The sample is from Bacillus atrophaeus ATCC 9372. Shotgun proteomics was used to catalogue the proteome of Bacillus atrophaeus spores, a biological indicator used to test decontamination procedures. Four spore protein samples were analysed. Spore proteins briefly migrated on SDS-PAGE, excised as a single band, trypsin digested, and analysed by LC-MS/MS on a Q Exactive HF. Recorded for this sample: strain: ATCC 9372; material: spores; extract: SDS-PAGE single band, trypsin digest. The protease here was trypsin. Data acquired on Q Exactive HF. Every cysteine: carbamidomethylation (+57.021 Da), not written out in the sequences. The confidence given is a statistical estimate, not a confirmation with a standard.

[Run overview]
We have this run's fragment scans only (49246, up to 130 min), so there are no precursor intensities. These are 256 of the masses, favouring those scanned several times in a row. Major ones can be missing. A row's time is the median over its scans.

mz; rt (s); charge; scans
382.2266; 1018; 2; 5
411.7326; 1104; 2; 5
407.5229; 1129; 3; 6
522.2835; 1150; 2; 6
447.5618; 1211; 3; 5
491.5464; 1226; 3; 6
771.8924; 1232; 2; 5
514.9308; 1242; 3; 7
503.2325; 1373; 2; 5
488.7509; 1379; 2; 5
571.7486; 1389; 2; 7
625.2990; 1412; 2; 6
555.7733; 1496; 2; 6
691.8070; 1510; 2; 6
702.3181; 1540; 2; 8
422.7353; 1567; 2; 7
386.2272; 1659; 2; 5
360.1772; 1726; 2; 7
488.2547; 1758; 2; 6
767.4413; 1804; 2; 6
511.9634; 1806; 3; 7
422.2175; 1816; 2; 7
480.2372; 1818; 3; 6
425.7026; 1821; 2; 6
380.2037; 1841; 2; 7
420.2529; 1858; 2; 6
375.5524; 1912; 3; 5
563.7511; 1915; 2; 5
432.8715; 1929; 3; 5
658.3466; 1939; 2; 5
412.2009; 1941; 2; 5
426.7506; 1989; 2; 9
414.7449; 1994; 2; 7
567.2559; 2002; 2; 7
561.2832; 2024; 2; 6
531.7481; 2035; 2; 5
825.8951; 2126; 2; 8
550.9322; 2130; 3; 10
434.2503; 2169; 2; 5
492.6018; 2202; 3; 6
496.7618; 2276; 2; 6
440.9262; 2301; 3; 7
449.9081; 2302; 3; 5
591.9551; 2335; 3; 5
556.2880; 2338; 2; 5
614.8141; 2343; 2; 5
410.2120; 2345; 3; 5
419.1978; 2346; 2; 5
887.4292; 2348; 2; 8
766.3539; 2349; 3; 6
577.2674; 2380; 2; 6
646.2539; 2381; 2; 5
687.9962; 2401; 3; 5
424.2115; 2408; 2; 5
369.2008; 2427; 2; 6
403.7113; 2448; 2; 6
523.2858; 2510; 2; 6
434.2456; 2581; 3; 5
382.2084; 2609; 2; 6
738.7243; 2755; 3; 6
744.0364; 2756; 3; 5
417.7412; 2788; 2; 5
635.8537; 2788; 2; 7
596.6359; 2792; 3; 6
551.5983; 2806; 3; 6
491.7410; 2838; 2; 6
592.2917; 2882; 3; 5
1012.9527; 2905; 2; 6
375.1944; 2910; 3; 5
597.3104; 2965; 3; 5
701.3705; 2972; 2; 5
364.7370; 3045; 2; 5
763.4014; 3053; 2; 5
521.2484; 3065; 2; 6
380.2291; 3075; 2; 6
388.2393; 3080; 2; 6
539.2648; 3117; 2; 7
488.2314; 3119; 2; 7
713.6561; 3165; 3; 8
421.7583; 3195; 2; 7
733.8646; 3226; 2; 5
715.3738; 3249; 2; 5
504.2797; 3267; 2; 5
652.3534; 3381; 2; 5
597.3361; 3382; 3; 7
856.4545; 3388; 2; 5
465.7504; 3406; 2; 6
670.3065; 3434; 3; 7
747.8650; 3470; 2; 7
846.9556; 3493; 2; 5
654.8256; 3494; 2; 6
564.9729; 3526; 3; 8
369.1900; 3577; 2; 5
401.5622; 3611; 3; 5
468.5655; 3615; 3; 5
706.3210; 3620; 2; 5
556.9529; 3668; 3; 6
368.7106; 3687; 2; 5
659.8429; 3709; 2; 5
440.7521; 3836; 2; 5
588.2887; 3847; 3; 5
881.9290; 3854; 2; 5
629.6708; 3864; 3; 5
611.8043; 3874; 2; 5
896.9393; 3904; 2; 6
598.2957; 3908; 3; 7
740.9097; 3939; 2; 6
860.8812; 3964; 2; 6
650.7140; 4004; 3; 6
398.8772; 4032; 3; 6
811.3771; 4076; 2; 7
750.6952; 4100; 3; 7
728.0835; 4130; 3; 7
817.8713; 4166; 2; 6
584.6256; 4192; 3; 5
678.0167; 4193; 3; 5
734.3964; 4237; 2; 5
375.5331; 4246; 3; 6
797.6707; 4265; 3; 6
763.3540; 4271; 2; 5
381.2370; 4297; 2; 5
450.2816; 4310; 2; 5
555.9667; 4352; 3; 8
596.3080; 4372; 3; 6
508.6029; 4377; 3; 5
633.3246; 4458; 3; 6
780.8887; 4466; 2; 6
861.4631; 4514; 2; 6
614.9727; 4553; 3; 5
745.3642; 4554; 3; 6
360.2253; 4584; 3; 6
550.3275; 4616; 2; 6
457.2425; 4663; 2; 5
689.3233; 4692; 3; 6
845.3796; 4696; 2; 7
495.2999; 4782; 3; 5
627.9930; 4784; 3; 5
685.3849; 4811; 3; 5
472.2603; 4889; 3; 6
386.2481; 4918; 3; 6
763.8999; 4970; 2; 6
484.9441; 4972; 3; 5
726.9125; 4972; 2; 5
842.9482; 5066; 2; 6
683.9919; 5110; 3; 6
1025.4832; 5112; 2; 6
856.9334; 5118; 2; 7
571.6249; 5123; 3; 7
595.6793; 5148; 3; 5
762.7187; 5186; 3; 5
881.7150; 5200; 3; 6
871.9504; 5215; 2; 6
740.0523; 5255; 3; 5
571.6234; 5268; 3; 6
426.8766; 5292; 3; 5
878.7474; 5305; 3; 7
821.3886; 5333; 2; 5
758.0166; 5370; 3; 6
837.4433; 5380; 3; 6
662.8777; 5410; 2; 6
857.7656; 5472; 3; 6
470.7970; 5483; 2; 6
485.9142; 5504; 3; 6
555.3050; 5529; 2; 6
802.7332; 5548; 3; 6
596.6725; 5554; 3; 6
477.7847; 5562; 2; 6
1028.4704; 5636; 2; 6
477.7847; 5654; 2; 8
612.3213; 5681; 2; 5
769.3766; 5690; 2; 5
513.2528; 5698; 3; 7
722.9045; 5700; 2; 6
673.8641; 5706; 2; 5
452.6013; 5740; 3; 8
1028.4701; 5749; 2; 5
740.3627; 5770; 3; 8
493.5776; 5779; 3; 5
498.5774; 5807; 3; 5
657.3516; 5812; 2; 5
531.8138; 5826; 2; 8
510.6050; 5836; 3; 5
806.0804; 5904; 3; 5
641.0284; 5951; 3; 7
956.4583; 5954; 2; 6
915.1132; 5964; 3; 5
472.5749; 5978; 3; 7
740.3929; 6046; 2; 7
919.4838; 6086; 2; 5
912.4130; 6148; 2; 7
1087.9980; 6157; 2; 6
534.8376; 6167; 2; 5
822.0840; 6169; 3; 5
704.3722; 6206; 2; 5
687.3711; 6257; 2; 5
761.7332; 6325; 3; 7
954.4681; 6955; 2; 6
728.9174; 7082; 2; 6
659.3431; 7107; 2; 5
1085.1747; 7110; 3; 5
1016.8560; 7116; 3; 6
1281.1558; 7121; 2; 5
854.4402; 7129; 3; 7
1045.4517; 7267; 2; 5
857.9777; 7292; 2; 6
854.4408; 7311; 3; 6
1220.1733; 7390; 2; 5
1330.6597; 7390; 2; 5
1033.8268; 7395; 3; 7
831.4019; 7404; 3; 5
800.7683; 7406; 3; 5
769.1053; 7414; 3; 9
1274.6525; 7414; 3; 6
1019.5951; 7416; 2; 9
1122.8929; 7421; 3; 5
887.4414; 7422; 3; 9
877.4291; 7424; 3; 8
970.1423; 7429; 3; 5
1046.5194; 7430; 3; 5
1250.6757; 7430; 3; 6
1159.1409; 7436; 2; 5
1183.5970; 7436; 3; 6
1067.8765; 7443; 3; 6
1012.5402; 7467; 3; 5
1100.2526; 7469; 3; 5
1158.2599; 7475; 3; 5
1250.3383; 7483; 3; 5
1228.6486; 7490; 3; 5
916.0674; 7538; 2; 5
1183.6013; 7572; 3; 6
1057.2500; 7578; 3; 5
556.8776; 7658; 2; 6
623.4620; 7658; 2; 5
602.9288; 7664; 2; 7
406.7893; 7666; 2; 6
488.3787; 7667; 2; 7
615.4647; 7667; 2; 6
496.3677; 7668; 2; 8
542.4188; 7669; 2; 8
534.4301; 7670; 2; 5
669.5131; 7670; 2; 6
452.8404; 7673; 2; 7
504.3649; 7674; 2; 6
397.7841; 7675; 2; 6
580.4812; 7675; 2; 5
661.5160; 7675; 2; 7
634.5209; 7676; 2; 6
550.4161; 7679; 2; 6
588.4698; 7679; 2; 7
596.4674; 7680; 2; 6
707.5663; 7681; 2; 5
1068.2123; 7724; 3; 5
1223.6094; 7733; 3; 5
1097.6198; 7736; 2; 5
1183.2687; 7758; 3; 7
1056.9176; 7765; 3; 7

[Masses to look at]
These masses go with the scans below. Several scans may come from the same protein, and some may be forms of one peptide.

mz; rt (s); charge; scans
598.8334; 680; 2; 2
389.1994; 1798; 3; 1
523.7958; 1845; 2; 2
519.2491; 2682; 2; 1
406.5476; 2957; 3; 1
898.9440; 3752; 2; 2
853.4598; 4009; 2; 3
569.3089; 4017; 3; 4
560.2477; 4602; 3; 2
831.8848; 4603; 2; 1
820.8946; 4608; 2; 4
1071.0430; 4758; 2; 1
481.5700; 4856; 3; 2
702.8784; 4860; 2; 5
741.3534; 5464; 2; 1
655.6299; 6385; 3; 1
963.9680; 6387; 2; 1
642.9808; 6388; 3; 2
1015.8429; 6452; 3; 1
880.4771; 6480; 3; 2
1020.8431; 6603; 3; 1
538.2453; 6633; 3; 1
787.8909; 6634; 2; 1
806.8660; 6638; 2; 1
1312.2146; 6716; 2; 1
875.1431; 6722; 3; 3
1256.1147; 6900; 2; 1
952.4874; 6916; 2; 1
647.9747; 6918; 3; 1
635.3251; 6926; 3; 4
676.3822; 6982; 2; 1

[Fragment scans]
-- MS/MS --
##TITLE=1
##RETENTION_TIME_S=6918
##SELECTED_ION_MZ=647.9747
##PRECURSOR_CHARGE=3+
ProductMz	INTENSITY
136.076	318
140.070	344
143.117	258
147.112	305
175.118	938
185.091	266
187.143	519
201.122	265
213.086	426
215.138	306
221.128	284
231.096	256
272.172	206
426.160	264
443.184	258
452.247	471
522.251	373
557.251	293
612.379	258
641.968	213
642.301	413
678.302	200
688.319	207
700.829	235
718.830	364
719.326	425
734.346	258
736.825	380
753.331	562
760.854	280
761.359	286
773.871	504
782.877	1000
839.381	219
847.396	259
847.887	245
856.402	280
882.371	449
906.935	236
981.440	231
Peptide matches:
- ETFPIALLHWEDFGTK with a calcium ion in place of two protons (+37.947 Da) (unlocalised): 0.90
Annotation: 147.11 y1, 213.09 b2-H2O, 231.10 b2, 452.25 y4, 522.25 y13+++, 641.97 prec-H2O+++, 642.30 prec-H2O+++ isotope, 688.32 b11++, 734.35 y12++, 736.83 b12-H2O++, 773.87 y13-H2O++, 782.88 y13++, 847.40 y14-H2O++, 847.89 b14++, 856.40 y14++, 906.94 y15++

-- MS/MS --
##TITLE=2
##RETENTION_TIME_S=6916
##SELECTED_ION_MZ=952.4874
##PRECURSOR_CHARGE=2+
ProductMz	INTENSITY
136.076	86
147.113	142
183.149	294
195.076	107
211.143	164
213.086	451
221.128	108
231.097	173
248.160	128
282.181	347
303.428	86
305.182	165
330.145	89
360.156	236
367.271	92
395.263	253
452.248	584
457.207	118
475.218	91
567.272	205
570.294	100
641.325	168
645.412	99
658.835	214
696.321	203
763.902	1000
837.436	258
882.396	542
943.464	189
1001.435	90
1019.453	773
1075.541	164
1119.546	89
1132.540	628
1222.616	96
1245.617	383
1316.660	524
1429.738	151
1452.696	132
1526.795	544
Compared with scan 1, this peptide measures about 37.94 Da lighter. The peaks in common include scan 1's b2, y1 and y4. Shifted by that mass, divided by the ion's charge: that scan's y13++ to 763.90, y14++ to 837.44.
Peptide matches:
- ETFPIALLHWEDFGTK: 0.99
Annotation: 147.11 y1, 183.15 int. PI-CO, 211.14 int. PI, 213.09 b2-H2O, 231.10 b2, 248.16 y2, 282.18 int. PIA, 305.18 y3, 360.16 b3-H2O, 395.26 int. PIAL, 452.25 y4, 457.21 b4-H2O, 475.22 b4, 567.27 y5, 570.29 b5-H2O, 641.33 b6-H2O, 658.84 y11++, 696.32 y6, 763.90 y13++, 837.44 y14++, 882.40 y7, 1001.44 y8-H2O, 1019.45 y8, 1132.54 y9, 1245.62 y10, 1316.66 y11, 1429.74 y12, 1526.80 y13

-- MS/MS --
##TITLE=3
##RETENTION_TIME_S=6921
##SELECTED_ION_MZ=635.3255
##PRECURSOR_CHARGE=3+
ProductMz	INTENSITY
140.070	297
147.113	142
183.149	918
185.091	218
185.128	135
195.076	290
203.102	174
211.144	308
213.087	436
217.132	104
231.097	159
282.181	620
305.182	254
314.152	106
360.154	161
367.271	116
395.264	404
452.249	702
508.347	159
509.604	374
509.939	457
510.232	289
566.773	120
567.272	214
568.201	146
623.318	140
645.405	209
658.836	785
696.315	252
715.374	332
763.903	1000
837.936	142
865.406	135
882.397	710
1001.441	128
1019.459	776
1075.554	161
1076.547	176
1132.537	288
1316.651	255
The same neutral mass as scan 2, at another charge and at about the same time. Recurring here: that scan's y5, y6, y7, y8, y9, y11, y11++ and y13++.
Peptide matches:
- ETFPIALLHWEDFGTK: 0.99
Annotation: 147.11 y1, 183.15 int. PI-CO, 185.13 int. IA, 203.10 a2, 211.14 int. PI, 213.09 b2-H2O, 231.10 b2, 282.18 int. PIA, 305.18 y3, 360.15 b3-H2O, 395.26 int. PIAL, 452.25 y4, 508.35 int. PIALL, 509.60 y13+++, 509.94 y13+++ isotope, 510.23 y8++, 566.77 y9++, 567.27 y5, 623.32 y10++, 645.41 int. PIALLH, 658.84 y11++, 696.32 y6, 715.37 y12++, 763.90 y13++, 882.40 y7, 1001.44 y8-H2O, 1019.46 y8, 1132.54 y9, 1316.65 y11

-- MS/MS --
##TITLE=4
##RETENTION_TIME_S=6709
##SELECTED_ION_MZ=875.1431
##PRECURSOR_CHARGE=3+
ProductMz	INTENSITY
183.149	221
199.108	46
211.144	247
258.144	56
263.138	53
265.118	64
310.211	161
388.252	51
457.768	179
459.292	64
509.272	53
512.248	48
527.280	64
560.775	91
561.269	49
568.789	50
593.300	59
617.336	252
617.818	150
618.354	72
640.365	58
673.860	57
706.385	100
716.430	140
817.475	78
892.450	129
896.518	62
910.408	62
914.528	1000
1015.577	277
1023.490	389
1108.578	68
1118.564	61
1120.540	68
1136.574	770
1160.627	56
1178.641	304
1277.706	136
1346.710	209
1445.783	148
Peptide matches:
- LLNDHLGEMLPIVYTPTVGTAIQK: 0.99
Annotation: 183.15 int. LP-CO, 199.11 int. TP, 211.14 int. LP, 258.14 y2-NH3, 263.14 int. VY, 265.12 int. YT, 310.21 int. PIV, 388.25 y3, 457.77 y9++, 459.29 y4, 512.25 b9++, 527.28 int. PTVGTA, 568.79 b10++, 593.30 b5, 673.86 b12++, 706.39 b6, 716.43 y7, 817.48 y8, 892.45 b8, 896.52 y9-H2O, 914.53 y9, 1015.58 y10, 1023.49 b9, 1108.58 a10, 1118.56 b10-H2O, 1136.57 b10, 1160.63 y11-H2O, 1178.64 y11, 1277.71 y12, 1346.71 b12, 1445.78 b13

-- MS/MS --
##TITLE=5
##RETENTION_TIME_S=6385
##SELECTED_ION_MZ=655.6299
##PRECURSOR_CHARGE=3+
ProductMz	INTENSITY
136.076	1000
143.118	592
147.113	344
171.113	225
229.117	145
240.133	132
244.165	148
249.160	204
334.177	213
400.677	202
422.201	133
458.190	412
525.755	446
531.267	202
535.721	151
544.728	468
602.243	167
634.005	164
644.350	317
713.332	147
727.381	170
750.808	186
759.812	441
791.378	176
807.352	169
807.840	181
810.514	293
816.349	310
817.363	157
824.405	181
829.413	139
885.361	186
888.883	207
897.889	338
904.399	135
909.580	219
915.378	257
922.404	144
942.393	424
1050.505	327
Peptide matches:
- GLYLSIDDPEGMRDAFK + a calcium ion in place of two protons (+37.947 Da) (site open): 0.40
- something else: 0.60
Annotation: 136.08 imm(Y), 143.12 a2, 147.11 y1, 171.11 b2, 229.12 int. ID, 334.18 b3, 525.76 y9++, 602.24 y10++, 750.81 y13-H2O++, 759.81 y13++, 807.35 y14-H2O++, 807.84 y14-NH3++, 816.35 y14++, 824.41 y7, 888.88 y15-H2O++, 897.89 y15++, 915.38 b8, 1050.51 y9

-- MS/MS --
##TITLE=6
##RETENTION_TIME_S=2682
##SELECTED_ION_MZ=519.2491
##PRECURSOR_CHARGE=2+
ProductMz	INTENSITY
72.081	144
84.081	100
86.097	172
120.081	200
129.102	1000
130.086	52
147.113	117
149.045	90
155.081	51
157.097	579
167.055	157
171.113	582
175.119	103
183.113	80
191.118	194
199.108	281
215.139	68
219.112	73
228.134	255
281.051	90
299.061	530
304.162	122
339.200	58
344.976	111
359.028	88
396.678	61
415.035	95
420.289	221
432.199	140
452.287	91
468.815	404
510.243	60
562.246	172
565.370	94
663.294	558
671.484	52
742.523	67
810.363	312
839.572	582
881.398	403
Peptide matches:
- GVAFTEEER: 0.99
Annotation: 72.08 imm(V), 120.08 imm(F), 129.10 a2, 157.10 b2, 171.11 int. VA, 175.12 y1, 191.12 int. AF-CO, 219.11 int. AF, 228.13 b3, 304.16 y2, 396.68 y6-H2O++, 432.20 y7-H2O++, 510.24 prec-H2O++, 562.25 y4, 663.29 y5, 810.36 y6, 881.40 y7

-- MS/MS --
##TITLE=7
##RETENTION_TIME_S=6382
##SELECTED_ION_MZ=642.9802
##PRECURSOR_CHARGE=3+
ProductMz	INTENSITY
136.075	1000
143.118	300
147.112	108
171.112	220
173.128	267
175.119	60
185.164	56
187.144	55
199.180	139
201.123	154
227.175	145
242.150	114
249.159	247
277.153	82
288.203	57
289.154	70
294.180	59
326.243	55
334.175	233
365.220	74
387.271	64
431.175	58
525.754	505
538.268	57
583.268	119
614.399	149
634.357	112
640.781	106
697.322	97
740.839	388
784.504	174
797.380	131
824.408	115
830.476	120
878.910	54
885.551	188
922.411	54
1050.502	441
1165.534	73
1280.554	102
Peptide matches:
- GLYLSIDDPEGMRDAFK: 0.99
Annotation: 136.08 imm(Y), 143.12 a2, 147.11 y1, 171.11 b2, 173.13 int. LS-CO, 201.12 int. LS, 277.15 y2-NH3, 294.18 y2, 334.18 b3, 365.22 y3, 431.18 int. SIDD, 525.75 y9++, 583.27 y10++, 640.78 y11++, 697.32 y12++, 740.84 y13++, 797.38 y14++, 824.41 y7, 878.91 y15++, 1050.50 y9, 1165.53 y10, 1280.55 y11
Apparently also in the isolation window: VAAVEAEGDAQTGINIVLR [z=3] - 175.12 y1, 242.15 b3, 288.20 y2, 387.27 y3, 614.40 y5, 784.50 y7, 885.55 y8

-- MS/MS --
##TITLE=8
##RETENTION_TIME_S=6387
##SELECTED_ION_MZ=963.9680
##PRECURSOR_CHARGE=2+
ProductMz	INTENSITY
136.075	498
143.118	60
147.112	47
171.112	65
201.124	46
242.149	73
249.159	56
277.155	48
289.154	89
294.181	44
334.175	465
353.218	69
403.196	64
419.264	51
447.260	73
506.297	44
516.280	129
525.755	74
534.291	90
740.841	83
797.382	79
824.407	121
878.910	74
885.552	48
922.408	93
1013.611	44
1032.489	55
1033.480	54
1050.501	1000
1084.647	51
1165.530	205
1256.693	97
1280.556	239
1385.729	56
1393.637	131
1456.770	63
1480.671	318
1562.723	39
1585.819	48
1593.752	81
Same neutral mass as scan 7, in a different charge state and at about the same time. The peaks in common include scan 7's y7, y9, y9++, y10, y11, y13++, y14++ and y15++.
Peptide matches:
- GLYLSIDDPEGMRDAFK: 0.99
Annotation: 136.08 imm(Y), 143.12 a2, 147.11 y1, 171.11 b2, 201.12 int. LS, 277.16 y2-NH3, 294.18 y2, 334.18 b3, 419.26 a4, 447.26 b4, 506.30 a5, 516.28 b5-H2O, 525.76 y9++, 534.29 b5, 740.84 y13++, 797.38 y14++, 824.41 y7, 878.91 y15++, 1032.49 y9-H2O, 1033.48 y9-NH3, 1050.50 y9, 1165.53 y10, 1280.56 y11, 1393.64 y12, 1480.67 y13, 1562.72 b14, 1593.75 y14
Apparently also in the isolation window: VAAVEAEGDAQTGINIVLR [z=2] - 242.15 b3, 885.55 y8, 1013.61 y9, 1084.65 y10, 1256.69 y12, 1385.73 y13, 1456.77 y14, 1585.82 y15

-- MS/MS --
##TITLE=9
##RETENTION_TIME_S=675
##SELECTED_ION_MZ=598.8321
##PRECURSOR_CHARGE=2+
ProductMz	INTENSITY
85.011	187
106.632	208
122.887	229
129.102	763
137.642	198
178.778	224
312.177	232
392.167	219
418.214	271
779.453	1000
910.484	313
Peptide matches:
- ASKMPLKEHR: 0.90
Annotation: 312.18 y2, 418.21 b4, 779.45 y6, 910.48 y7

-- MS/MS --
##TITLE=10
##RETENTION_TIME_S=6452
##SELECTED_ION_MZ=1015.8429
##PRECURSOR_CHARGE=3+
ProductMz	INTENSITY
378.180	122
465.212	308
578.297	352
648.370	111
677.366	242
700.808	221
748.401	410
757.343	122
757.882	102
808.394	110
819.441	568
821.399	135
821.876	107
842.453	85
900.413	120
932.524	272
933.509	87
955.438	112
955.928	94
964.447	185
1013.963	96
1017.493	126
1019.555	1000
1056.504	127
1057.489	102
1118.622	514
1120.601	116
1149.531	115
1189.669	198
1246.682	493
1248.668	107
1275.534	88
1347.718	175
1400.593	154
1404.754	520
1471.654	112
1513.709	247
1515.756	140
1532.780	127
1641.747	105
Peptide matches:
- YKDKICTFNDDIQGTGAVSLAAVLSCAK: 0.99
Annotation: 378.18 y3, 465.21 y4, 578.30 y5, 648.37 b5, 677.37 y6, 700.81 b11++, 748.40 y7, 757.34 b12++, 808.39 b6, 819.44 y8, 900.41 b15++, 932.52 y9, 955.44 b17-H2O++, 955.93 b17-NH3++, 964.45 b17++, 1013.96 b18++, 1019.56 y10, 1056.50 b8, 1057.49 b19++, 1118.62 y11, 1189.67 y12, 1246.68 y13, 1347.72 y14, 1400.59 b11, 1404.75 y15, 1513.71 b12, 1515.76 y16-NH3, 1532.78 y16, 1641.75 b13

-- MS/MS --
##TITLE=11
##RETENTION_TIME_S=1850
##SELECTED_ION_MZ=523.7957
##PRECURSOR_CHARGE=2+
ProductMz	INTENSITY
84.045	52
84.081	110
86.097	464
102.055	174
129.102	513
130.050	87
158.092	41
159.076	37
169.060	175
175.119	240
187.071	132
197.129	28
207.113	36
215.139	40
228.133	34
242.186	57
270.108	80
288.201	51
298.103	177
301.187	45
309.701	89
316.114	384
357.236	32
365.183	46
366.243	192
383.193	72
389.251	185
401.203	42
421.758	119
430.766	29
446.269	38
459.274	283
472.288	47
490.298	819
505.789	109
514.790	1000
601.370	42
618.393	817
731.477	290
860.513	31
Peptide matches:
- EGEIKTTLR: 0.99
Annotation: 84.05 imm(E-H2O), 84.08 imm(K-NH3), 86.10 imm(L/I), 102.06 a1, 158.09 y1-NH3, 159.08 a2, 169.06 b2-H2O, 175.12 y1, 187.07 b2, 197.13 int. TL-H2O, 215.14 int. TL, 242.19 int. IK, 288.20 y2, 298.10 b3-H2O, 301.19 y5-NH3++, 309.70 y5++, 316.11 b3, 357.24 y6-H2O++, 366.24 y6++, 389.25 y3, 421.76 y7-H2O++, 430.77 y7++, 459.27 y8++, 472.29 y4-H2O, 490.30 y4, 514.79 prec-H2O++, 601.37 y5-NH3, 618.39 y5, 731.48 y6, 860.51 y7

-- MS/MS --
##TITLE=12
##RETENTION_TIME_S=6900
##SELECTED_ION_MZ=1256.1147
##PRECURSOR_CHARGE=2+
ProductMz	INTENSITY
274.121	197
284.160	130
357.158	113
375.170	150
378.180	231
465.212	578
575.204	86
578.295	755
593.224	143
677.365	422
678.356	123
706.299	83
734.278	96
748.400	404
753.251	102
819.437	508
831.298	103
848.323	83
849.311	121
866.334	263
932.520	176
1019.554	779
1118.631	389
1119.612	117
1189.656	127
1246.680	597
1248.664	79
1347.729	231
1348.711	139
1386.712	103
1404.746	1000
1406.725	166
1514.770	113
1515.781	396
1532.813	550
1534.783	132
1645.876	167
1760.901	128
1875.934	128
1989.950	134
Relative to scan 10, the neutral mass is about 534.29 Da lighter. Shared peaks include that scan's y9, y10, y11, y12, y13, y14, y15 and y16.
Peptide matches:
- ICTFNDDIQGTGAVSLAAVLSCAK: 0.99
Annotation: 274.12 b2, 357.16 b3-H2O, 375.17 b3, 378.18 y3, 465.21 y4, 578.30 y5, 677.37 y6, 734.28 b6-NH3, 748.40 y7, 819.44 y8, 848.32 b7-H2O, 849.31 b7-NH3, 866.33 b7, 932.52 y9, 1019.55 y10, 1118.63 y11, 1189.66 y12, 1246.68 y13, 1347.73 y14, 1404.75 y15, 1515.78 y16-NH3, 1532.81 y16, 1645.88 y17, 1760.90 y18, 1875.93 y19

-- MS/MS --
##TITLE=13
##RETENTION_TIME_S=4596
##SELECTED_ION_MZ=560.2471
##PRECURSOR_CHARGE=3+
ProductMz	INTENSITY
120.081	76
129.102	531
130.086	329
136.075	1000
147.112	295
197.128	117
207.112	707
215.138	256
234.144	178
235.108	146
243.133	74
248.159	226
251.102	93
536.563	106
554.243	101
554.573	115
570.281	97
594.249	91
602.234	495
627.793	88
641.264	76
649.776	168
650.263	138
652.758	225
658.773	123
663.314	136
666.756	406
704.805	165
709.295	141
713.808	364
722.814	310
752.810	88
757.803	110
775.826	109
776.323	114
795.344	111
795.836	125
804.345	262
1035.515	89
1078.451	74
Peptide matches:
- AYEQFVSQPDELSK and a calcium ion in place of two protons (+37.947 Da), position not fixed by the fragments: 0.40
- something else: 0.60
Annotation: 120.08 imm(F), 129.10 y1-H2O, 130.09 y1-NH3, 136.08 imm(Y), 147.11 y1, 207.11 a2, 215.14 int. EL-CO, 234.14 y2, 235.11 b2, 243.13 int. EL, 536.56 y13+++, 554.24 prec-H2O+++, 554.57 prec-NH3+++, 649.78 y11-NH3++, 713.81 y12-H2O++, 722.81 y12++, 795.34 y13-H2O++, 795.84 y13-NH3++, 804.35 y13++

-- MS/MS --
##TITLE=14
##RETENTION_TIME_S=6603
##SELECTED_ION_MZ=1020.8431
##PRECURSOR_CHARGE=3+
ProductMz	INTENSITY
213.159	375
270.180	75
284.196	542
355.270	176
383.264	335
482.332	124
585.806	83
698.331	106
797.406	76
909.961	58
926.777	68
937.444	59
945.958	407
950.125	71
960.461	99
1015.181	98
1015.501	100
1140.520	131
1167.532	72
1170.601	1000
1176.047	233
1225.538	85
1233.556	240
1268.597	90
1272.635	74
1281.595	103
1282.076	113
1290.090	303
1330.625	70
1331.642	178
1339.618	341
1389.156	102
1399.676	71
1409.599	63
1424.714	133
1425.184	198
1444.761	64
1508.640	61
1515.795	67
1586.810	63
Peptide matches:
- VLAVVLDAGTNQESLLNDPLYVGNQHSR plus a potassium ion in place of a proton (+37.956 Da), site not determined: 0.40
- something else: 0.60
Annotation: 213.16 b2, 270.18 int. AVV, 284.20 b3, 355.27 a4, 383.26 b4, 482.33 b5, 585.81 y10++, 698.33 y6, 797.41 y7, 950.13 y26+++, 960.46 y8, 1015.18 prec-NH3+++, 1140.52 y20++, 1167.53 y21-NH3++, 1170.60 y10, 1176.05 y21++, 1233.56 y22++, 1268.60 y11-NH3, 1281.60 y23-NH3++, 1290.09 y23++, 1330.63 b13-H2O, 1331.64 b13-NH3, 1339.62 y24++, 1389.16 y25++, 1399.68 y12

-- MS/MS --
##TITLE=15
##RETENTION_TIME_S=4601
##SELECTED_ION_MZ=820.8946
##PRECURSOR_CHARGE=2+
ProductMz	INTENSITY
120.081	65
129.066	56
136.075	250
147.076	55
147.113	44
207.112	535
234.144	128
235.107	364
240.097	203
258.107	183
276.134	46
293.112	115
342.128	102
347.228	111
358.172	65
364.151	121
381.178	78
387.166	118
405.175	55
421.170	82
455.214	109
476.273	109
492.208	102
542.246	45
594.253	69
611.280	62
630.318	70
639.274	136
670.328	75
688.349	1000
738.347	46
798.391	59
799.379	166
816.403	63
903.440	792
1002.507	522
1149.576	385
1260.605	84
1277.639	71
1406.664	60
Peptide matches:
- AYEQFVSQPDELSK: 0.99
Annotation: 120.08 imm(F), 136.08 imm(Y), 147.11 y1, 207.11 a2, 234.14 y2, 235.11 b2, 240.10 int. EQ-H2O, 258.11 int. EQ, 276.13 int. QF, 293.11 int. YE, 342.13 int. PDE, 347.23 y3, 364.15 b3, 387.17 int. EQF-H2O, 405.18 int. EQF, 421.17 int. YEQ, 455.21 int. PDEL, 476.27 y4, 492.21 b4, 542.25 int. PDELS, 611.28 a5, 630.32 y11-H2O++, 639.27 b5, 688.35 y6, 738.35 b6, 798.39 y7-H2O, 799.38 y7-NH3, 816.40 y7, 903.44 y8, 1002.51 y9, 1149.58 y10, 1260.61 y11-NH3, 1277.64 y11, 1406.66 y12

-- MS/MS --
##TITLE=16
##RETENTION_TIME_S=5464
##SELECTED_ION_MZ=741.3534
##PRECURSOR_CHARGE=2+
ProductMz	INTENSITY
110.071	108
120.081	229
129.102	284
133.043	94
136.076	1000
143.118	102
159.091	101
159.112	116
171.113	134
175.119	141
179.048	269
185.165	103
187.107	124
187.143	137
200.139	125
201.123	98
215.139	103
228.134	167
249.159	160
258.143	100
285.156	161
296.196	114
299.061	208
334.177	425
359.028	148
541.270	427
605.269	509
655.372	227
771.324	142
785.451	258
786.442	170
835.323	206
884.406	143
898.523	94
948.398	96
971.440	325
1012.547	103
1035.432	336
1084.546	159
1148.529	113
Compared with scan 7, this peptide measures about 445.23 Da lighter. Shared peaks include that scan's b2 and b3. Shifted by that mass: scan 7's y9 to 605.27 (y5 here), y11 to 835.32 (y7 here).
Peptide matches:
- GLYLSIDDPEGM(ox)R: 0.99
Annotation: 136.08 imm(Y), 143.12 a2, 171.11 b2, 175.12 y1, 334.18 b3, 541.27 y5-CH4SO, 605.27 y5, 771.32 y7-CH4SO, 835.32 y7, 884.41 y8-CH4SO, 948.40 y8, 971.44 y9-CH4SO, 1035.43 y9, 1148.53 y10

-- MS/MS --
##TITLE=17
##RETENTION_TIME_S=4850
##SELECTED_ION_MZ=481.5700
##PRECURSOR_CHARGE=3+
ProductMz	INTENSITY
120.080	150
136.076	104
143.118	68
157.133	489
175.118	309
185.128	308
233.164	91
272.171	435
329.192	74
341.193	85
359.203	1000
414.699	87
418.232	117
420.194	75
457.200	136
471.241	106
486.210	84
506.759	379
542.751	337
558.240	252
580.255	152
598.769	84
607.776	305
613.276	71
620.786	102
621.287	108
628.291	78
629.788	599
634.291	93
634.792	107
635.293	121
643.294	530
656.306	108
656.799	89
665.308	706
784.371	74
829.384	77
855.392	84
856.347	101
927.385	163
Peptide matches:
- LAVYTAAAGIDPSR + a calcium ion in place of two protons (+37.947 Da) (site open): 0.40
- something else: 0.60
Annotation: 136.08 imm(Y), 157.13 a2, 175.12 y1, 185.13 b2, 341.19 y3-H2O, 359.20 y3, 420.19 y12+++, 580.26 y11++, 620.79 y12-H2O++, 621.29 y12-H2O++ isotope, 629.79 y12++, 656.31 y13-H2O++, 656.80 y13-NH3++, 665.31 y13++

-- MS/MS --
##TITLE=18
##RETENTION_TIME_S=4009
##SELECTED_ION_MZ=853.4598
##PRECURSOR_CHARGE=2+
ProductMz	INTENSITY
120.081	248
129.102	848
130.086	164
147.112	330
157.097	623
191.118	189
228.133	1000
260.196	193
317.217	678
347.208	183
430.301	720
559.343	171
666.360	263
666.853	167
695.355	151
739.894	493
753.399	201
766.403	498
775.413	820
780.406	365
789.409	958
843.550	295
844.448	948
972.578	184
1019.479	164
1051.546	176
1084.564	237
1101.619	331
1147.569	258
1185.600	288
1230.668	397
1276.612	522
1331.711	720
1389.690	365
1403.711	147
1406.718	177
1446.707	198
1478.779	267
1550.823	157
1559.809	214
Against scan 6, the neutral mass is about 668.42 Da heavier. The peaks in common include scan 6's b2 and b3. Shifted by that mass: scan 6's y2 to 972.58 (y8 here), y4 to 1230.67 (y10 here), y5 to 1331.71 (y11 here), y6 to 1478.78 (y12 here).
Peptide matches:
- GVAFTEEERKELGLK: 0.99
Annotation: 120.08 imm(F), 129.10 a2, 130.09 y1-NH3, 147.11 y1, 157.10 b2, 228.13 b3, 260.20 y2, 317.22 y3, 430.30 y4, 559.34 y5, 666.36 y11++, 695.36 b12++, 739.89 y12++, 766.40 y13-H2O++, 775.41 y13++, 780.41 b14++, 844.45 prec-H2O++, 972.58 y8, 1019.48 b9, 1101.62 y9, 1147.57 b10, 1230.67 y10, 1276.61 b11, 1331.71 y11, 1389.69 b12, 1446.71 b13, 1478.78 y12, 1559.81 b14

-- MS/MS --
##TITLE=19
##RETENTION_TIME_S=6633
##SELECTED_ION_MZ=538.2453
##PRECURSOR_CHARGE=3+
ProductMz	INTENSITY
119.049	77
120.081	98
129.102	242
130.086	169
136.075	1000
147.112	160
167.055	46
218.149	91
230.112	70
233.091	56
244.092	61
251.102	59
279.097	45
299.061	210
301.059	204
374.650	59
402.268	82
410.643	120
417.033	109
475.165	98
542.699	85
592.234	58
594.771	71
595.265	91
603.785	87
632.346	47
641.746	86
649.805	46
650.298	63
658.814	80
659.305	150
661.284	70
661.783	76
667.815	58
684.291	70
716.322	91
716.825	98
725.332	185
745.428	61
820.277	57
Peptide matches:
- YDQFIDEYVALAK with a calcium ion in place of two protons (+37.947 Da); the site is not settled: 0.90
Annotation: 120.08 imm(F), 129.10 y1-H2O, 130.09 y1-NH3, 136.08 imm(Y), 147.11 y1, 218.15 y2, 244.09 int. DQ, 251.10 a2, 279.10 b2, 402.27 y4, 603.79 y10++, 658.81 y11-H2O++, 659.31 y11-NH3++, 667.82 y11++, 716.32 y12-H2O++, 716.83 y12-H2O++ isotope, 725.33 y12++, 820.28 b6

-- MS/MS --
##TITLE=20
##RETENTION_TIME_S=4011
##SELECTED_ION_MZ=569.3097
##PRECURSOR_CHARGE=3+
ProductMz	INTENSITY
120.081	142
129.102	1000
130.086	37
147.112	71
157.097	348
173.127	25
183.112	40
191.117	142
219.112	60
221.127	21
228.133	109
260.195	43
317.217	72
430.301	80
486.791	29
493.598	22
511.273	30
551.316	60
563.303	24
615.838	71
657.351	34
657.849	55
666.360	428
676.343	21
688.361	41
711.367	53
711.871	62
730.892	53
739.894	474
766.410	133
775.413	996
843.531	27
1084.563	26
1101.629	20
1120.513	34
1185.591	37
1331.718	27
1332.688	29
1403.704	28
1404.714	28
The same neutral mass as scan 18, at another charge and at about the same time. The peaks in common include scan 18's y2, y3, y4, y9, y11, y11++, y12++ and y13++.
Peptide matches:
- GVAFTEEERKELGLK: 0.99
Annotation: 120.08 imm(F), 129.10 a2, 130.09 y1-NH3, 147.11 y1, 157.10 b2, 191.12 int. AF-CO, 219.11 int. AF, 228.13 b3, 260.20 y2, 317.22 y3, 430.30 y4, 486.79 y8++, 493.60 y12+++, 551.32 y9++, 563.30 prec-H2O+++, 615.84 y10++, 657.35 y11-H2O++, 657.85 y11-NH3++, 666.36 y11++, 730.89 y12-H2O++, 739.89 y12++, 766.41 y13-H2O++, 775.41 y13++, 843.53 y7, 1101.63 y9, 1331.72 y11

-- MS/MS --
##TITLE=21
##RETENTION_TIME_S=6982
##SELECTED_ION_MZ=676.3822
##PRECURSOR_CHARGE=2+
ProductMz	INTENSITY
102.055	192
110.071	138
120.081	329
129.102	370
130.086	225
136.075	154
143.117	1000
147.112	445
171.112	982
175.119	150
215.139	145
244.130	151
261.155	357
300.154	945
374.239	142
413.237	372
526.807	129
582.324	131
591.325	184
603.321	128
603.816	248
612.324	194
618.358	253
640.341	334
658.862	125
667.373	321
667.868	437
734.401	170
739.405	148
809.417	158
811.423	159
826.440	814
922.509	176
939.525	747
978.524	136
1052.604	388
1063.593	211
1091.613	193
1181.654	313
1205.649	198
Peptide matches: unassigned

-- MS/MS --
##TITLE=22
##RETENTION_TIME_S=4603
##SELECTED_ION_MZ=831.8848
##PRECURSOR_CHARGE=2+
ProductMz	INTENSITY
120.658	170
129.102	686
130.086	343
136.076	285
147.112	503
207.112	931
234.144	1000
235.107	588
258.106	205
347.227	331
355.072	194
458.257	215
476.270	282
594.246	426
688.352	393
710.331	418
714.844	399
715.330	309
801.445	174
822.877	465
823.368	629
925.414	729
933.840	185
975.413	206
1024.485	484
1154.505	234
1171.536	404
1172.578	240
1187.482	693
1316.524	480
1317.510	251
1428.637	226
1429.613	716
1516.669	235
Compared with scan 15, this peptide measures about 21.98 Da heavier. The peaks in common include scan 15's b2, y1, y2, y3 and y4. Shifted by that mass: scan 15's y6 to 710.33, y8 to 925.41, y9 to 1024.49, y12 to 1428.64.
Peptide matches:
- AYEQFVSQPDELSK and a sodium ion in place of a proton (+21.982 Da), position not fixed by the fragments: 0.90
Annotation: 129.10 y1-H2O, 130.09 y1-NH3, 136.08 imm(Y), 147.11 y1, 207.11 a2, 234.14 y2, 235.11 b2, 258.11 int. EQ, 347.23 y3, 458.26 y4-H2O, 476.27 y4, 710.33 y6, 714.84 y12++, 822.88 prec-H2O++, 823.37 prec-NH3++, 925.41 y8, 1024.49 y9, 1187.48 b10, 1316.52 b11, 1428.64 y12, 1429.61 b12, 1516.67 b13

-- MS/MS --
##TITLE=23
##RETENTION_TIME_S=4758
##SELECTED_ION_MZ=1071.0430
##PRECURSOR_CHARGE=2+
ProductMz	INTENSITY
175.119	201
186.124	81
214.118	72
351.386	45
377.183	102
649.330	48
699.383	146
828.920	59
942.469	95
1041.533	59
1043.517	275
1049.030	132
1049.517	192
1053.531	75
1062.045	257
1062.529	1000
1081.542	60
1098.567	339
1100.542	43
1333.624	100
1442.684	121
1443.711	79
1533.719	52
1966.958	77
Peptide matches:
- NVYLTSLHDRNETLFYR: 0.90
Annotation: 175.12 y1, 186.12 a2, 214.12 b2, 377.18 b3, 699.38 y5, 828.92 b14++, 942.47 y7, 1043.52 b9, 1062.05 prec-H2O++, 1062.53 prec-NH3++, 1081.54 y8-NH3, 1098.57 y8, 1333.62 y10-NH3, 1442.68 b12, 1966.96 b16

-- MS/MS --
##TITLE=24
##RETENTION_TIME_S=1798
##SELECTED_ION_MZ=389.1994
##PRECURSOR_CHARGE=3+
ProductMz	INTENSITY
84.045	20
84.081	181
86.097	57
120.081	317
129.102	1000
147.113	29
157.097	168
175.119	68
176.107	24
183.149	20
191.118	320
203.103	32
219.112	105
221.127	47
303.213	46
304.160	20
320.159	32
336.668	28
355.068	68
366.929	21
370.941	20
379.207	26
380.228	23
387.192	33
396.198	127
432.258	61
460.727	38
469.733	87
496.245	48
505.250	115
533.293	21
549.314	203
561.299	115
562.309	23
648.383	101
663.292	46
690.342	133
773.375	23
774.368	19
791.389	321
Against scan 6, this peptide measures about 128.09 Da heavier. Recurring here: that scan's b2. Shifted by that mass: that scan's y1 to 303.21 (y2 here), y2 to 432.26 (y3 here), y4 to 690.34 (y5 here), y5 to 791.39 (y6 here).
Peptide matches:
- GVAFTEEERK: 0.99
Annotation: 84.05 imm(E-H2O), 84.08 imm(K-NH3), 120.08 imm(F), 129.10 a2, 147.11 y1, 157.10 b2, 191.12 int. AF-CO, 219.11 int. AF, 303.21 y2, 320.16 int. AFT, 336.67 y5-H2O++, 387.19 y6-H2O++, 396.20 y6++, 432.26 y3, 460.73 y7-H2O++, 469.73 y7++, 496.25 y8-H2O++, 505.25 y8++, 561.30 y4, 690.34 y5, 773.38 y6-H2O, 774.37 y6-NH3, 791.39 y6

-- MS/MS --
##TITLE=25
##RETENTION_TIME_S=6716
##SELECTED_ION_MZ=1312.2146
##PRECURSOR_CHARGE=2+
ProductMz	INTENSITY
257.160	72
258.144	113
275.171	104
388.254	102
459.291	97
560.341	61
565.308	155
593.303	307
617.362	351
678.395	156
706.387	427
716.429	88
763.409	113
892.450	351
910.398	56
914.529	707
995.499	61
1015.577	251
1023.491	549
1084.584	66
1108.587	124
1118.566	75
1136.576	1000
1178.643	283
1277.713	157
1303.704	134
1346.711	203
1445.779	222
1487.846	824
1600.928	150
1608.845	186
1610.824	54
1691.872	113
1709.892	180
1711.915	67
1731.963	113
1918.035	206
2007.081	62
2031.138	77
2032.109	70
The same neutral mass as scan 4, at another charge and at about the same time. The peaks in common include that scan's b13, y3, y4, y7, y9, y10, y11 and y12.
Peptide matches:
- LLNDHLGEMLPIVYTPTVGTAIQK: 0.99
Annotation: 257.16 y2-H2O, 258.14 y2-NH3, 275.17 y2, 388.25 y3, 459.29 y4, 560.34 y5, 565.31 a5, 593.30 b5, 617.36 y6, 678.40 a6, 706.39 b6, 716.43 y7, 763.41 b7, 892.45 b8, 914.53 y9, 995.50 a9, 1015.58 y10, 1023.49 b9, 1084.58 y20++, 1108.59 a10, 1136.58 b10, 1178.64 y11, 1277.71 y12, 1303.70 prec-NH3++, 1346.71 b12, 1445.78 b13, 1487.85 y14, 1600.93 y15, 1608.85 b14, 1691.87 b15-H2O, 1709.89 b15, 1731.96 y16, 1918.04 y18

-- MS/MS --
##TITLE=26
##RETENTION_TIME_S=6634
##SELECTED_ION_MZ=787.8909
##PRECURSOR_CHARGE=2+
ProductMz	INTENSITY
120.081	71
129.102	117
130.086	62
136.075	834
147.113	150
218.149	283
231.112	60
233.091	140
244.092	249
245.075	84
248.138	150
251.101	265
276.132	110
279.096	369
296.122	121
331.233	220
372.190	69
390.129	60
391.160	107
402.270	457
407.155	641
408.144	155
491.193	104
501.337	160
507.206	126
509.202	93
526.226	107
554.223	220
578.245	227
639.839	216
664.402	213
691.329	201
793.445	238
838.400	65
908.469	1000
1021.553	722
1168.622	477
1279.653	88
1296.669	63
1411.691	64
Relative to scan 19, the neutral mass is about 37.95 Da lighter. Shared peaks include scan 19's b2, y1, y2 and y4.
Peptide matches:
- YDQFIDEYVALAK: 0.99
Annotation: 120.08 imm(F), 129.10 y1-H2O, 130.09 y1-NH3, 136.08 imm(Y), 147.11 y1, 218.15 y2, 244.09 int. DQ, 245.08 int. DE, 248.14 int. QF-CO, 251.10 a2, 276.13 int. QF, 279.10 b2, 331.23 y3, 390.13 b3-NH3, 391.16 int. DQF, 402.27 y4, 407.16 b3, 501.34 y5, 507.21 int. DEYV, 526.23 a4, 554.22 b4, 639.84 y11-H2O++, 664.40 y6, 793.45 y7, 908.47 y8, 1021.55 y9, 1168.62 y10, 1279.65 y11-NH3, 1296.67 y11

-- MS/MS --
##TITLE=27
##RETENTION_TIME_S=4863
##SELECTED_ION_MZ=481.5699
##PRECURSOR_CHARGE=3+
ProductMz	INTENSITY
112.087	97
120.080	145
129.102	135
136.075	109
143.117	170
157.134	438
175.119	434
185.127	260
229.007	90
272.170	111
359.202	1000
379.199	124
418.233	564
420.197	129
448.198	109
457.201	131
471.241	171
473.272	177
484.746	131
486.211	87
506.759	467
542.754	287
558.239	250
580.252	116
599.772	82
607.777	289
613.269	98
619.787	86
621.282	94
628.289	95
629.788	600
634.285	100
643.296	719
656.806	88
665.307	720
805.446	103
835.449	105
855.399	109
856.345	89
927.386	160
Peptide matches:
- LAVYTAAAGIDPSR and a calcium ion in place of two protons (+37.947 Da), position not fixed by the fragments: 0.30
- something else: 0.70
Annotation: 112.09 imm(R-NH3), 136.08 imm(Y), 157.13 a2, 175.12 y1, 185.13 b2, 359.20 y3, 420.20 y12+++, 448.20 y9++, 580.25 y11++, 621.28 y12-NH3++, 629.79 y12++, 656.81 y13-NH3++, 665.31 y13++

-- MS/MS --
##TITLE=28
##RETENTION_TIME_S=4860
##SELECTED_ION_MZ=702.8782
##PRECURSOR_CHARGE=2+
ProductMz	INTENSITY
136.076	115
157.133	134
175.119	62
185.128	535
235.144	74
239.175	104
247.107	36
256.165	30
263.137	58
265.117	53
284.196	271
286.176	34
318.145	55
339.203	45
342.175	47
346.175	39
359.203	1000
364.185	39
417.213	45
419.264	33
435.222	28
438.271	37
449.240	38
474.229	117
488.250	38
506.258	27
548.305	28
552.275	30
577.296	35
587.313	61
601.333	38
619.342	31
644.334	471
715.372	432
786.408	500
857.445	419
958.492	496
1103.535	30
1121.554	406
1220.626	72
Peptide matches:
- LAVYTAAAGIDPSR: 0.99
Annotation: 136.08 imm(Y), 157.13 a2, 175.12 y1, 185.13 b2, 235.14 int. VY-CO, 247.11 int. YT-H2O, 263.14 int. VY, 265.12 int. YT, 284.20 b3, 342.18 y3-NH3, 346.18 int. VYT-H2O, 359.20 y3, 364.19 int. VYT, 435.22 int. AVYT, 474.23 y4, 548.31 b5, 552.28 y11-H2O++, 587.31 y5, 601.33 b6-H2O, 619.34 b6, 644.33 y6, 715.37 y7, 786.41 y8, 857.45 y9, 958.49 y10, 1103.54 y11-H2O, 1121.55 y11, 1220.63 y12

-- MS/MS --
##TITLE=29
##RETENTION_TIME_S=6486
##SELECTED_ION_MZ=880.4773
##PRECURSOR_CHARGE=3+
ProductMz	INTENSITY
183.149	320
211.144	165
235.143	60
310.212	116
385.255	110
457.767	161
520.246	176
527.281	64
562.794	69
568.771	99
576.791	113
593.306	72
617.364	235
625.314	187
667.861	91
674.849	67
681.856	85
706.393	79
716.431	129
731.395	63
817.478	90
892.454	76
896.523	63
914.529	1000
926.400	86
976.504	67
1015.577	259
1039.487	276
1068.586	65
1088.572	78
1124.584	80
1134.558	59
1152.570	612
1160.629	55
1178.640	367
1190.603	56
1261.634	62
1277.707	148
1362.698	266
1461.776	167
Relative to scan 25, the neutral mass is about 16.00 Da heavier. The peaks in common include that scan's b6, b8, y6, y7, y9, y10, y11 and y12. Moved by the same mass: that scan's b9 to 1039.49, b10 to 1152.57, b12 to 1362.70, b13 to 1461.78.
Peptide matches:
- LLNDHLGEM(ox)LPIVYTPTVGTAIQK: 0.99
Annotation: 183.15 int. LP-CO, 211.14 int. LP, 310.21 int. PIV, 457.77 y9++, 520.25 b9++, 527.28 int. PTVGTA, 576.79 b10++, 593.31 b5, 617.36 y6, 625.31 b11++, 681.86 b12++, 706.39 b6, 716.43 y7, 731.40 b13++, 817.48 y8, 892.45 b8, 896.52 y9-H2O, 914.53 y9, 1015.58 y10, 1039.49 b9, 1088.57 b10-CH4SO, 1134.56 b10-H2O, 1152.57 b10, 1160.63 y11-H2O, 1178.64 y11, 1277.71 y12, 1362.70 b12, 1461.78 b13

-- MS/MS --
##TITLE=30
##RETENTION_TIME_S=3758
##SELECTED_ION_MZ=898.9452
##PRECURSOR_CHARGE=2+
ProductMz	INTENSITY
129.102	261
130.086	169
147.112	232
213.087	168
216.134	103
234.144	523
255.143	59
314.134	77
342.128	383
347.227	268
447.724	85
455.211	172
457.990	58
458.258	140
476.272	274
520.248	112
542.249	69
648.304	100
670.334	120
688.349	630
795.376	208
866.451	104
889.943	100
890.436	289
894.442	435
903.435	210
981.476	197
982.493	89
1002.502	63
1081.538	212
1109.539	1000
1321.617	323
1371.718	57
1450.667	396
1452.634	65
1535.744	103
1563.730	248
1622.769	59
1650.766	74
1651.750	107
Relative to scan 15, this peptide measures about 156.10 Da heavier. Recurring here: scan 15's y1, y2, y3, y4, y6, y8 and y9. Moved by the same mass: that scan's b3 to 520.25 (b4 here), b4 to 648.30 (b5 here), b5 to 795.38 (b6 here), b6 to 894.44 (b7 here).
Peptide matches:
- RAYEQFVSQPDELSK: 0.99
Annotation: 129.10 y1-H2O, 130.09 y1-NH3, 147.11 y1, 213.09 int. PD, 216.13 y2-H2O, 234.14 y2, 342.13 int. PDE, 347.23 y3, 447.72 b7++, 455.21 int. PDEL, 458.26 y4-H2O, 476.27 y4, 520.25 b4, 648.30 b5, 670.33 y6-H2O, 688.35 y6, 795.38 b6, 866.45 a7, 889.94 prec-H2O++, 890.44 prec-NH3++, 894.44 b7, 903.44 y8, 981.48 b8, 1002.50 y9, 1081.54 a9, 1109.54 b9, 1321.62 b11, 1450.67 b12, 1535.74 a13, 1563.73 b13, 1622.77 y14-H2O, 1650.77 b14

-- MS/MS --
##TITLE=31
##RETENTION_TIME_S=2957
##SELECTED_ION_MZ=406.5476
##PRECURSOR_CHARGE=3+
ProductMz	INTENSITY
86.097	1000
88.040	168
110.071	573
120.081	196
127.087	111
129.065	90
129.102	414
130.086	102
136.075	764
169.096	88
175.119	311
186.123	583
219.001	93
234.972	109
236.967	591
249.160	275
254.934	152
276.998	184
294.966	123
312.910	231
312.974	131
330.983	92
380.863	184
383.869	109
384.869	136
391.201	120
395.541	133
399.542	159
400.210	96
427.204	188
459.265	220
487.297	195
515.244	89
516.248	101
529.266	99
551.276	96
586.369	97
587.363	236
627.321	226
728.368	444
Peptide matches:
- NVYLTSLHDR: 0.90
Annotation: 86.10 imm(L/I), 88.04 imm(D), 110.07 imm(H), 136.08 imm(Y), 175.12 y1, 186.12 a2, 427.20 y3, 627.32 y5, 728.37 y6

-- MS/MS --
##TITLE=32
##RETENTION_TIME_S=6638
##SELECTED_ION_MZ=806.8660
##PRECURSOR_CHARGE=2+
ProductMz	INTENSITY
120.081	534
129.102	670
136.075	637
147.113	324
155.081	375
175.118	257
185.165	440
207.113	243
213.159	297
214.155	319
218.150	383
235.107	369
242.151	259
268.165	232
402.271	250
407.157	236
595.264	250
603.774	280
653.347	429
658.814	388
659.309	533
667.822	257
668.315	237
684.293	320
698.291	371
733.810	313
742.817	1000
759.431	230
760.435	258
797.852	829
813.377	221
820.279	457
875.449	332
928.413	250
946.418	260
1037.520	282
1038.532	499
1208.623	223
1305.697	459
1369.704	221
The same neutral mass as scan 19, in a different charge state and at about the same time. Recurring here: that scan's b6, y1, y2, y4 and y11++.
Peptide matches:
- YDQFIDEYVALAK with a calcium ion in place of two protons (+37.947 Da) (unlocalised): 0.90
Annotation: 120.08 imm(F), 129.10 y1-H2O, 136.08 imm(Y), 147.11 y1, 218.15 y2, 402.27 y4, 407.16 b3, 658.81 y11-H2O++, 659.31 y11-NH3++, 667.82 y11++, 797.85 prec-H2O++, 820.28 b6, 928.41 y8-H2O, 946.42 y8

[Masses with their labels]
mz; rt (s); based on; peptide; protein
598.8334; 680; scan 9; ASKMPLKEHR; Malate dehydrogenase (A0ABM5M063)
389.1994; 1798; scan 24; GVAFTEEERK; Malate dehydrogenase (A0ABM5M063)
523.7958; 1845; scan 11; EGEIKTTLR; Malate dehydrogenase (A0ABM5M063)
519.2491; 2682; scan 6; GVAFTEEER; Malate dehydrogenase (A0ABM5M063)
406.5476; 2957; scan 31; NVYLTSLHDR; Malate dehydrogenase (A0ABM5M063)
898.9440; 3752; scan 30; RAYEQFVSQPDELSK; Malate dehydrogenase (A0ABM5M063)
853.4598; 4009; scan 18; GVAFTEEERKELGLK; Malate dehydrogenase (A0ABM5M063)
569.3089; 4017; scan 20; GVAFTEEERKELGLK; Malate dehydrogenase (A0ABM5M063)
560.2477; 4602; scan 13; AYEQFVSQPDELSK plus a calcium ion in place of two protons (+37.947 Da), site not determined (only a guess); Malate dehydrogenase (A0ABM5M063), if the peptide is right
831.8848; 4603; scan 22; AYEQFVSQPDELSK + a sodium ion in place of a proton (+21.982 Da) (site open); Malate dehydrogenase (A0ABM5M063)
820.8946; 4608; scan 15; AYEQFVSQPDELSK; Malate dehydrogenase (A0ABM5M063)
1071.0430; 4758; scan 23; NVYLTSLHDRNETLFYR; Malate dehydrogenase (A0ABM5M063)
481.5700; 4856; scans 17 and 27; LAVYTAAAGIDPSR with a calcium ion in place of two protons (+37.947 Da); the site is not settled (only a guess); Malate dehydrogenase (A0ABM5M063), if the peptide is right
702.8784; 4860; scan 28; LAVYTAAAGIDPSR; Malate dehydrogenase (A0ABM5M063)
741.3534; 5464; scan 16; GLYLSIDDPEGM(ox)R; Malate dehydrogenase (A0ABM5M063)
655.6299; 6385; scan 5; GLYLSIDDPEGMRDAFK and a calcium ion in place of two protons (+37.947 Da), position not fixed by the fragments (only a guess); Malate dehydrogenase (A0ABM5M063), if the peptide is right
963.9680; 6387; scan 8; GLYLSIDDPEGMRDAFK; Malate dehydrogenase (A0ABM5M063)
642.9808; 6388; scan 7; GLYLSIDDPEGMRDAFK; Malate dehydrogenase (A0ABM5M063)
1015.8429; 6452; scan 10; YKDKICTFNDDIQGTGAVSLAAVLSCAK; Malate dehydrogenase (A0ABM5M063)
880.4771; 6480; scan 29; LLNDHLGEM(ox)LPIVYTPTVGTAIQK; Malate dehydrogenase (A0ABM5M063)
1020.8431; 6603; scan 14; VLAVVLDAGTNQESLLNDPLYVGNQHSR with a potassium ion in place of a proton (+37.956 Da) (unlocalised) (only a guess); Malate dehydrogenase (A0ABM5M063), if the peptide is right
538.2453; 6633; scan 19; YDQFIDEYVALAK with a calcium ion in place of two protons (+37.947 Da); the site is not settled; Malate dehydrogenase (A0ABM5M063)
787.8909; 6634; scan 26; YDQFIDEYVALAK; Malate dehydrogenase (A0ABM5M063)
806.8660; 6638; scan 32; YDQFIDEYVALAK and a calcium ion in place of two protons (+37.947 Da), position not fixed by the fragments; Malate dehydrogenase (A0ABM5M063)
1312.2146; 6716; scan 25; LLNDHLGEMLPIVYTPTVGTAIQK; Malate dehydrogenase (A0ABM5M063)
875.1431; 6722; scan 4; LLNDHLGEMLPIVYTPTVGTAIQK; Malate dehydrogenase (A0ABM5M063)
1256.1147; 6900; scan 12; ICTFNDDIQGTGAVSLAAVLSCAK; Malate dehydrogenase (A0ABM5M063)
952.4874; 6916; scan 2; ETFPIALLHWEDFGTK; Malate dehydrogenase (A0ABM5M063)
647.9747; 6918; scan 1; ETFPIALLHWEDFGTK, carrying a calcium ion in place of two protons (+37.947 Da) at an undetermined site; Malate dehydrogenase (A0ABM5M063)
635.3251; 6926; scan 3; ETFPIALLHWEDFGTK; Malate dehydrogenase (A0ABM5M063)
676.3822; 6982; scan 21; not assigned; -

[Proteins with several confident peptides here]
- Scans 1, 2, 3, 4, 6, 7, 8, 9, 10, 11, 12, 15, 16, 18, 19, 20, 22, 23, 24, 25, 26, 28, 29, 30, 31 and 32: 17 peptides of Malate dehydrogenase (BATR1942_12745, A0ABM5M063). These scans cover residues 9-17, 30-44, 60-115, 125-141, 179-192, 226-254 and 263-300 of its 566 residues. Scans 5, 13, 14, 17 and 27 may belong here too.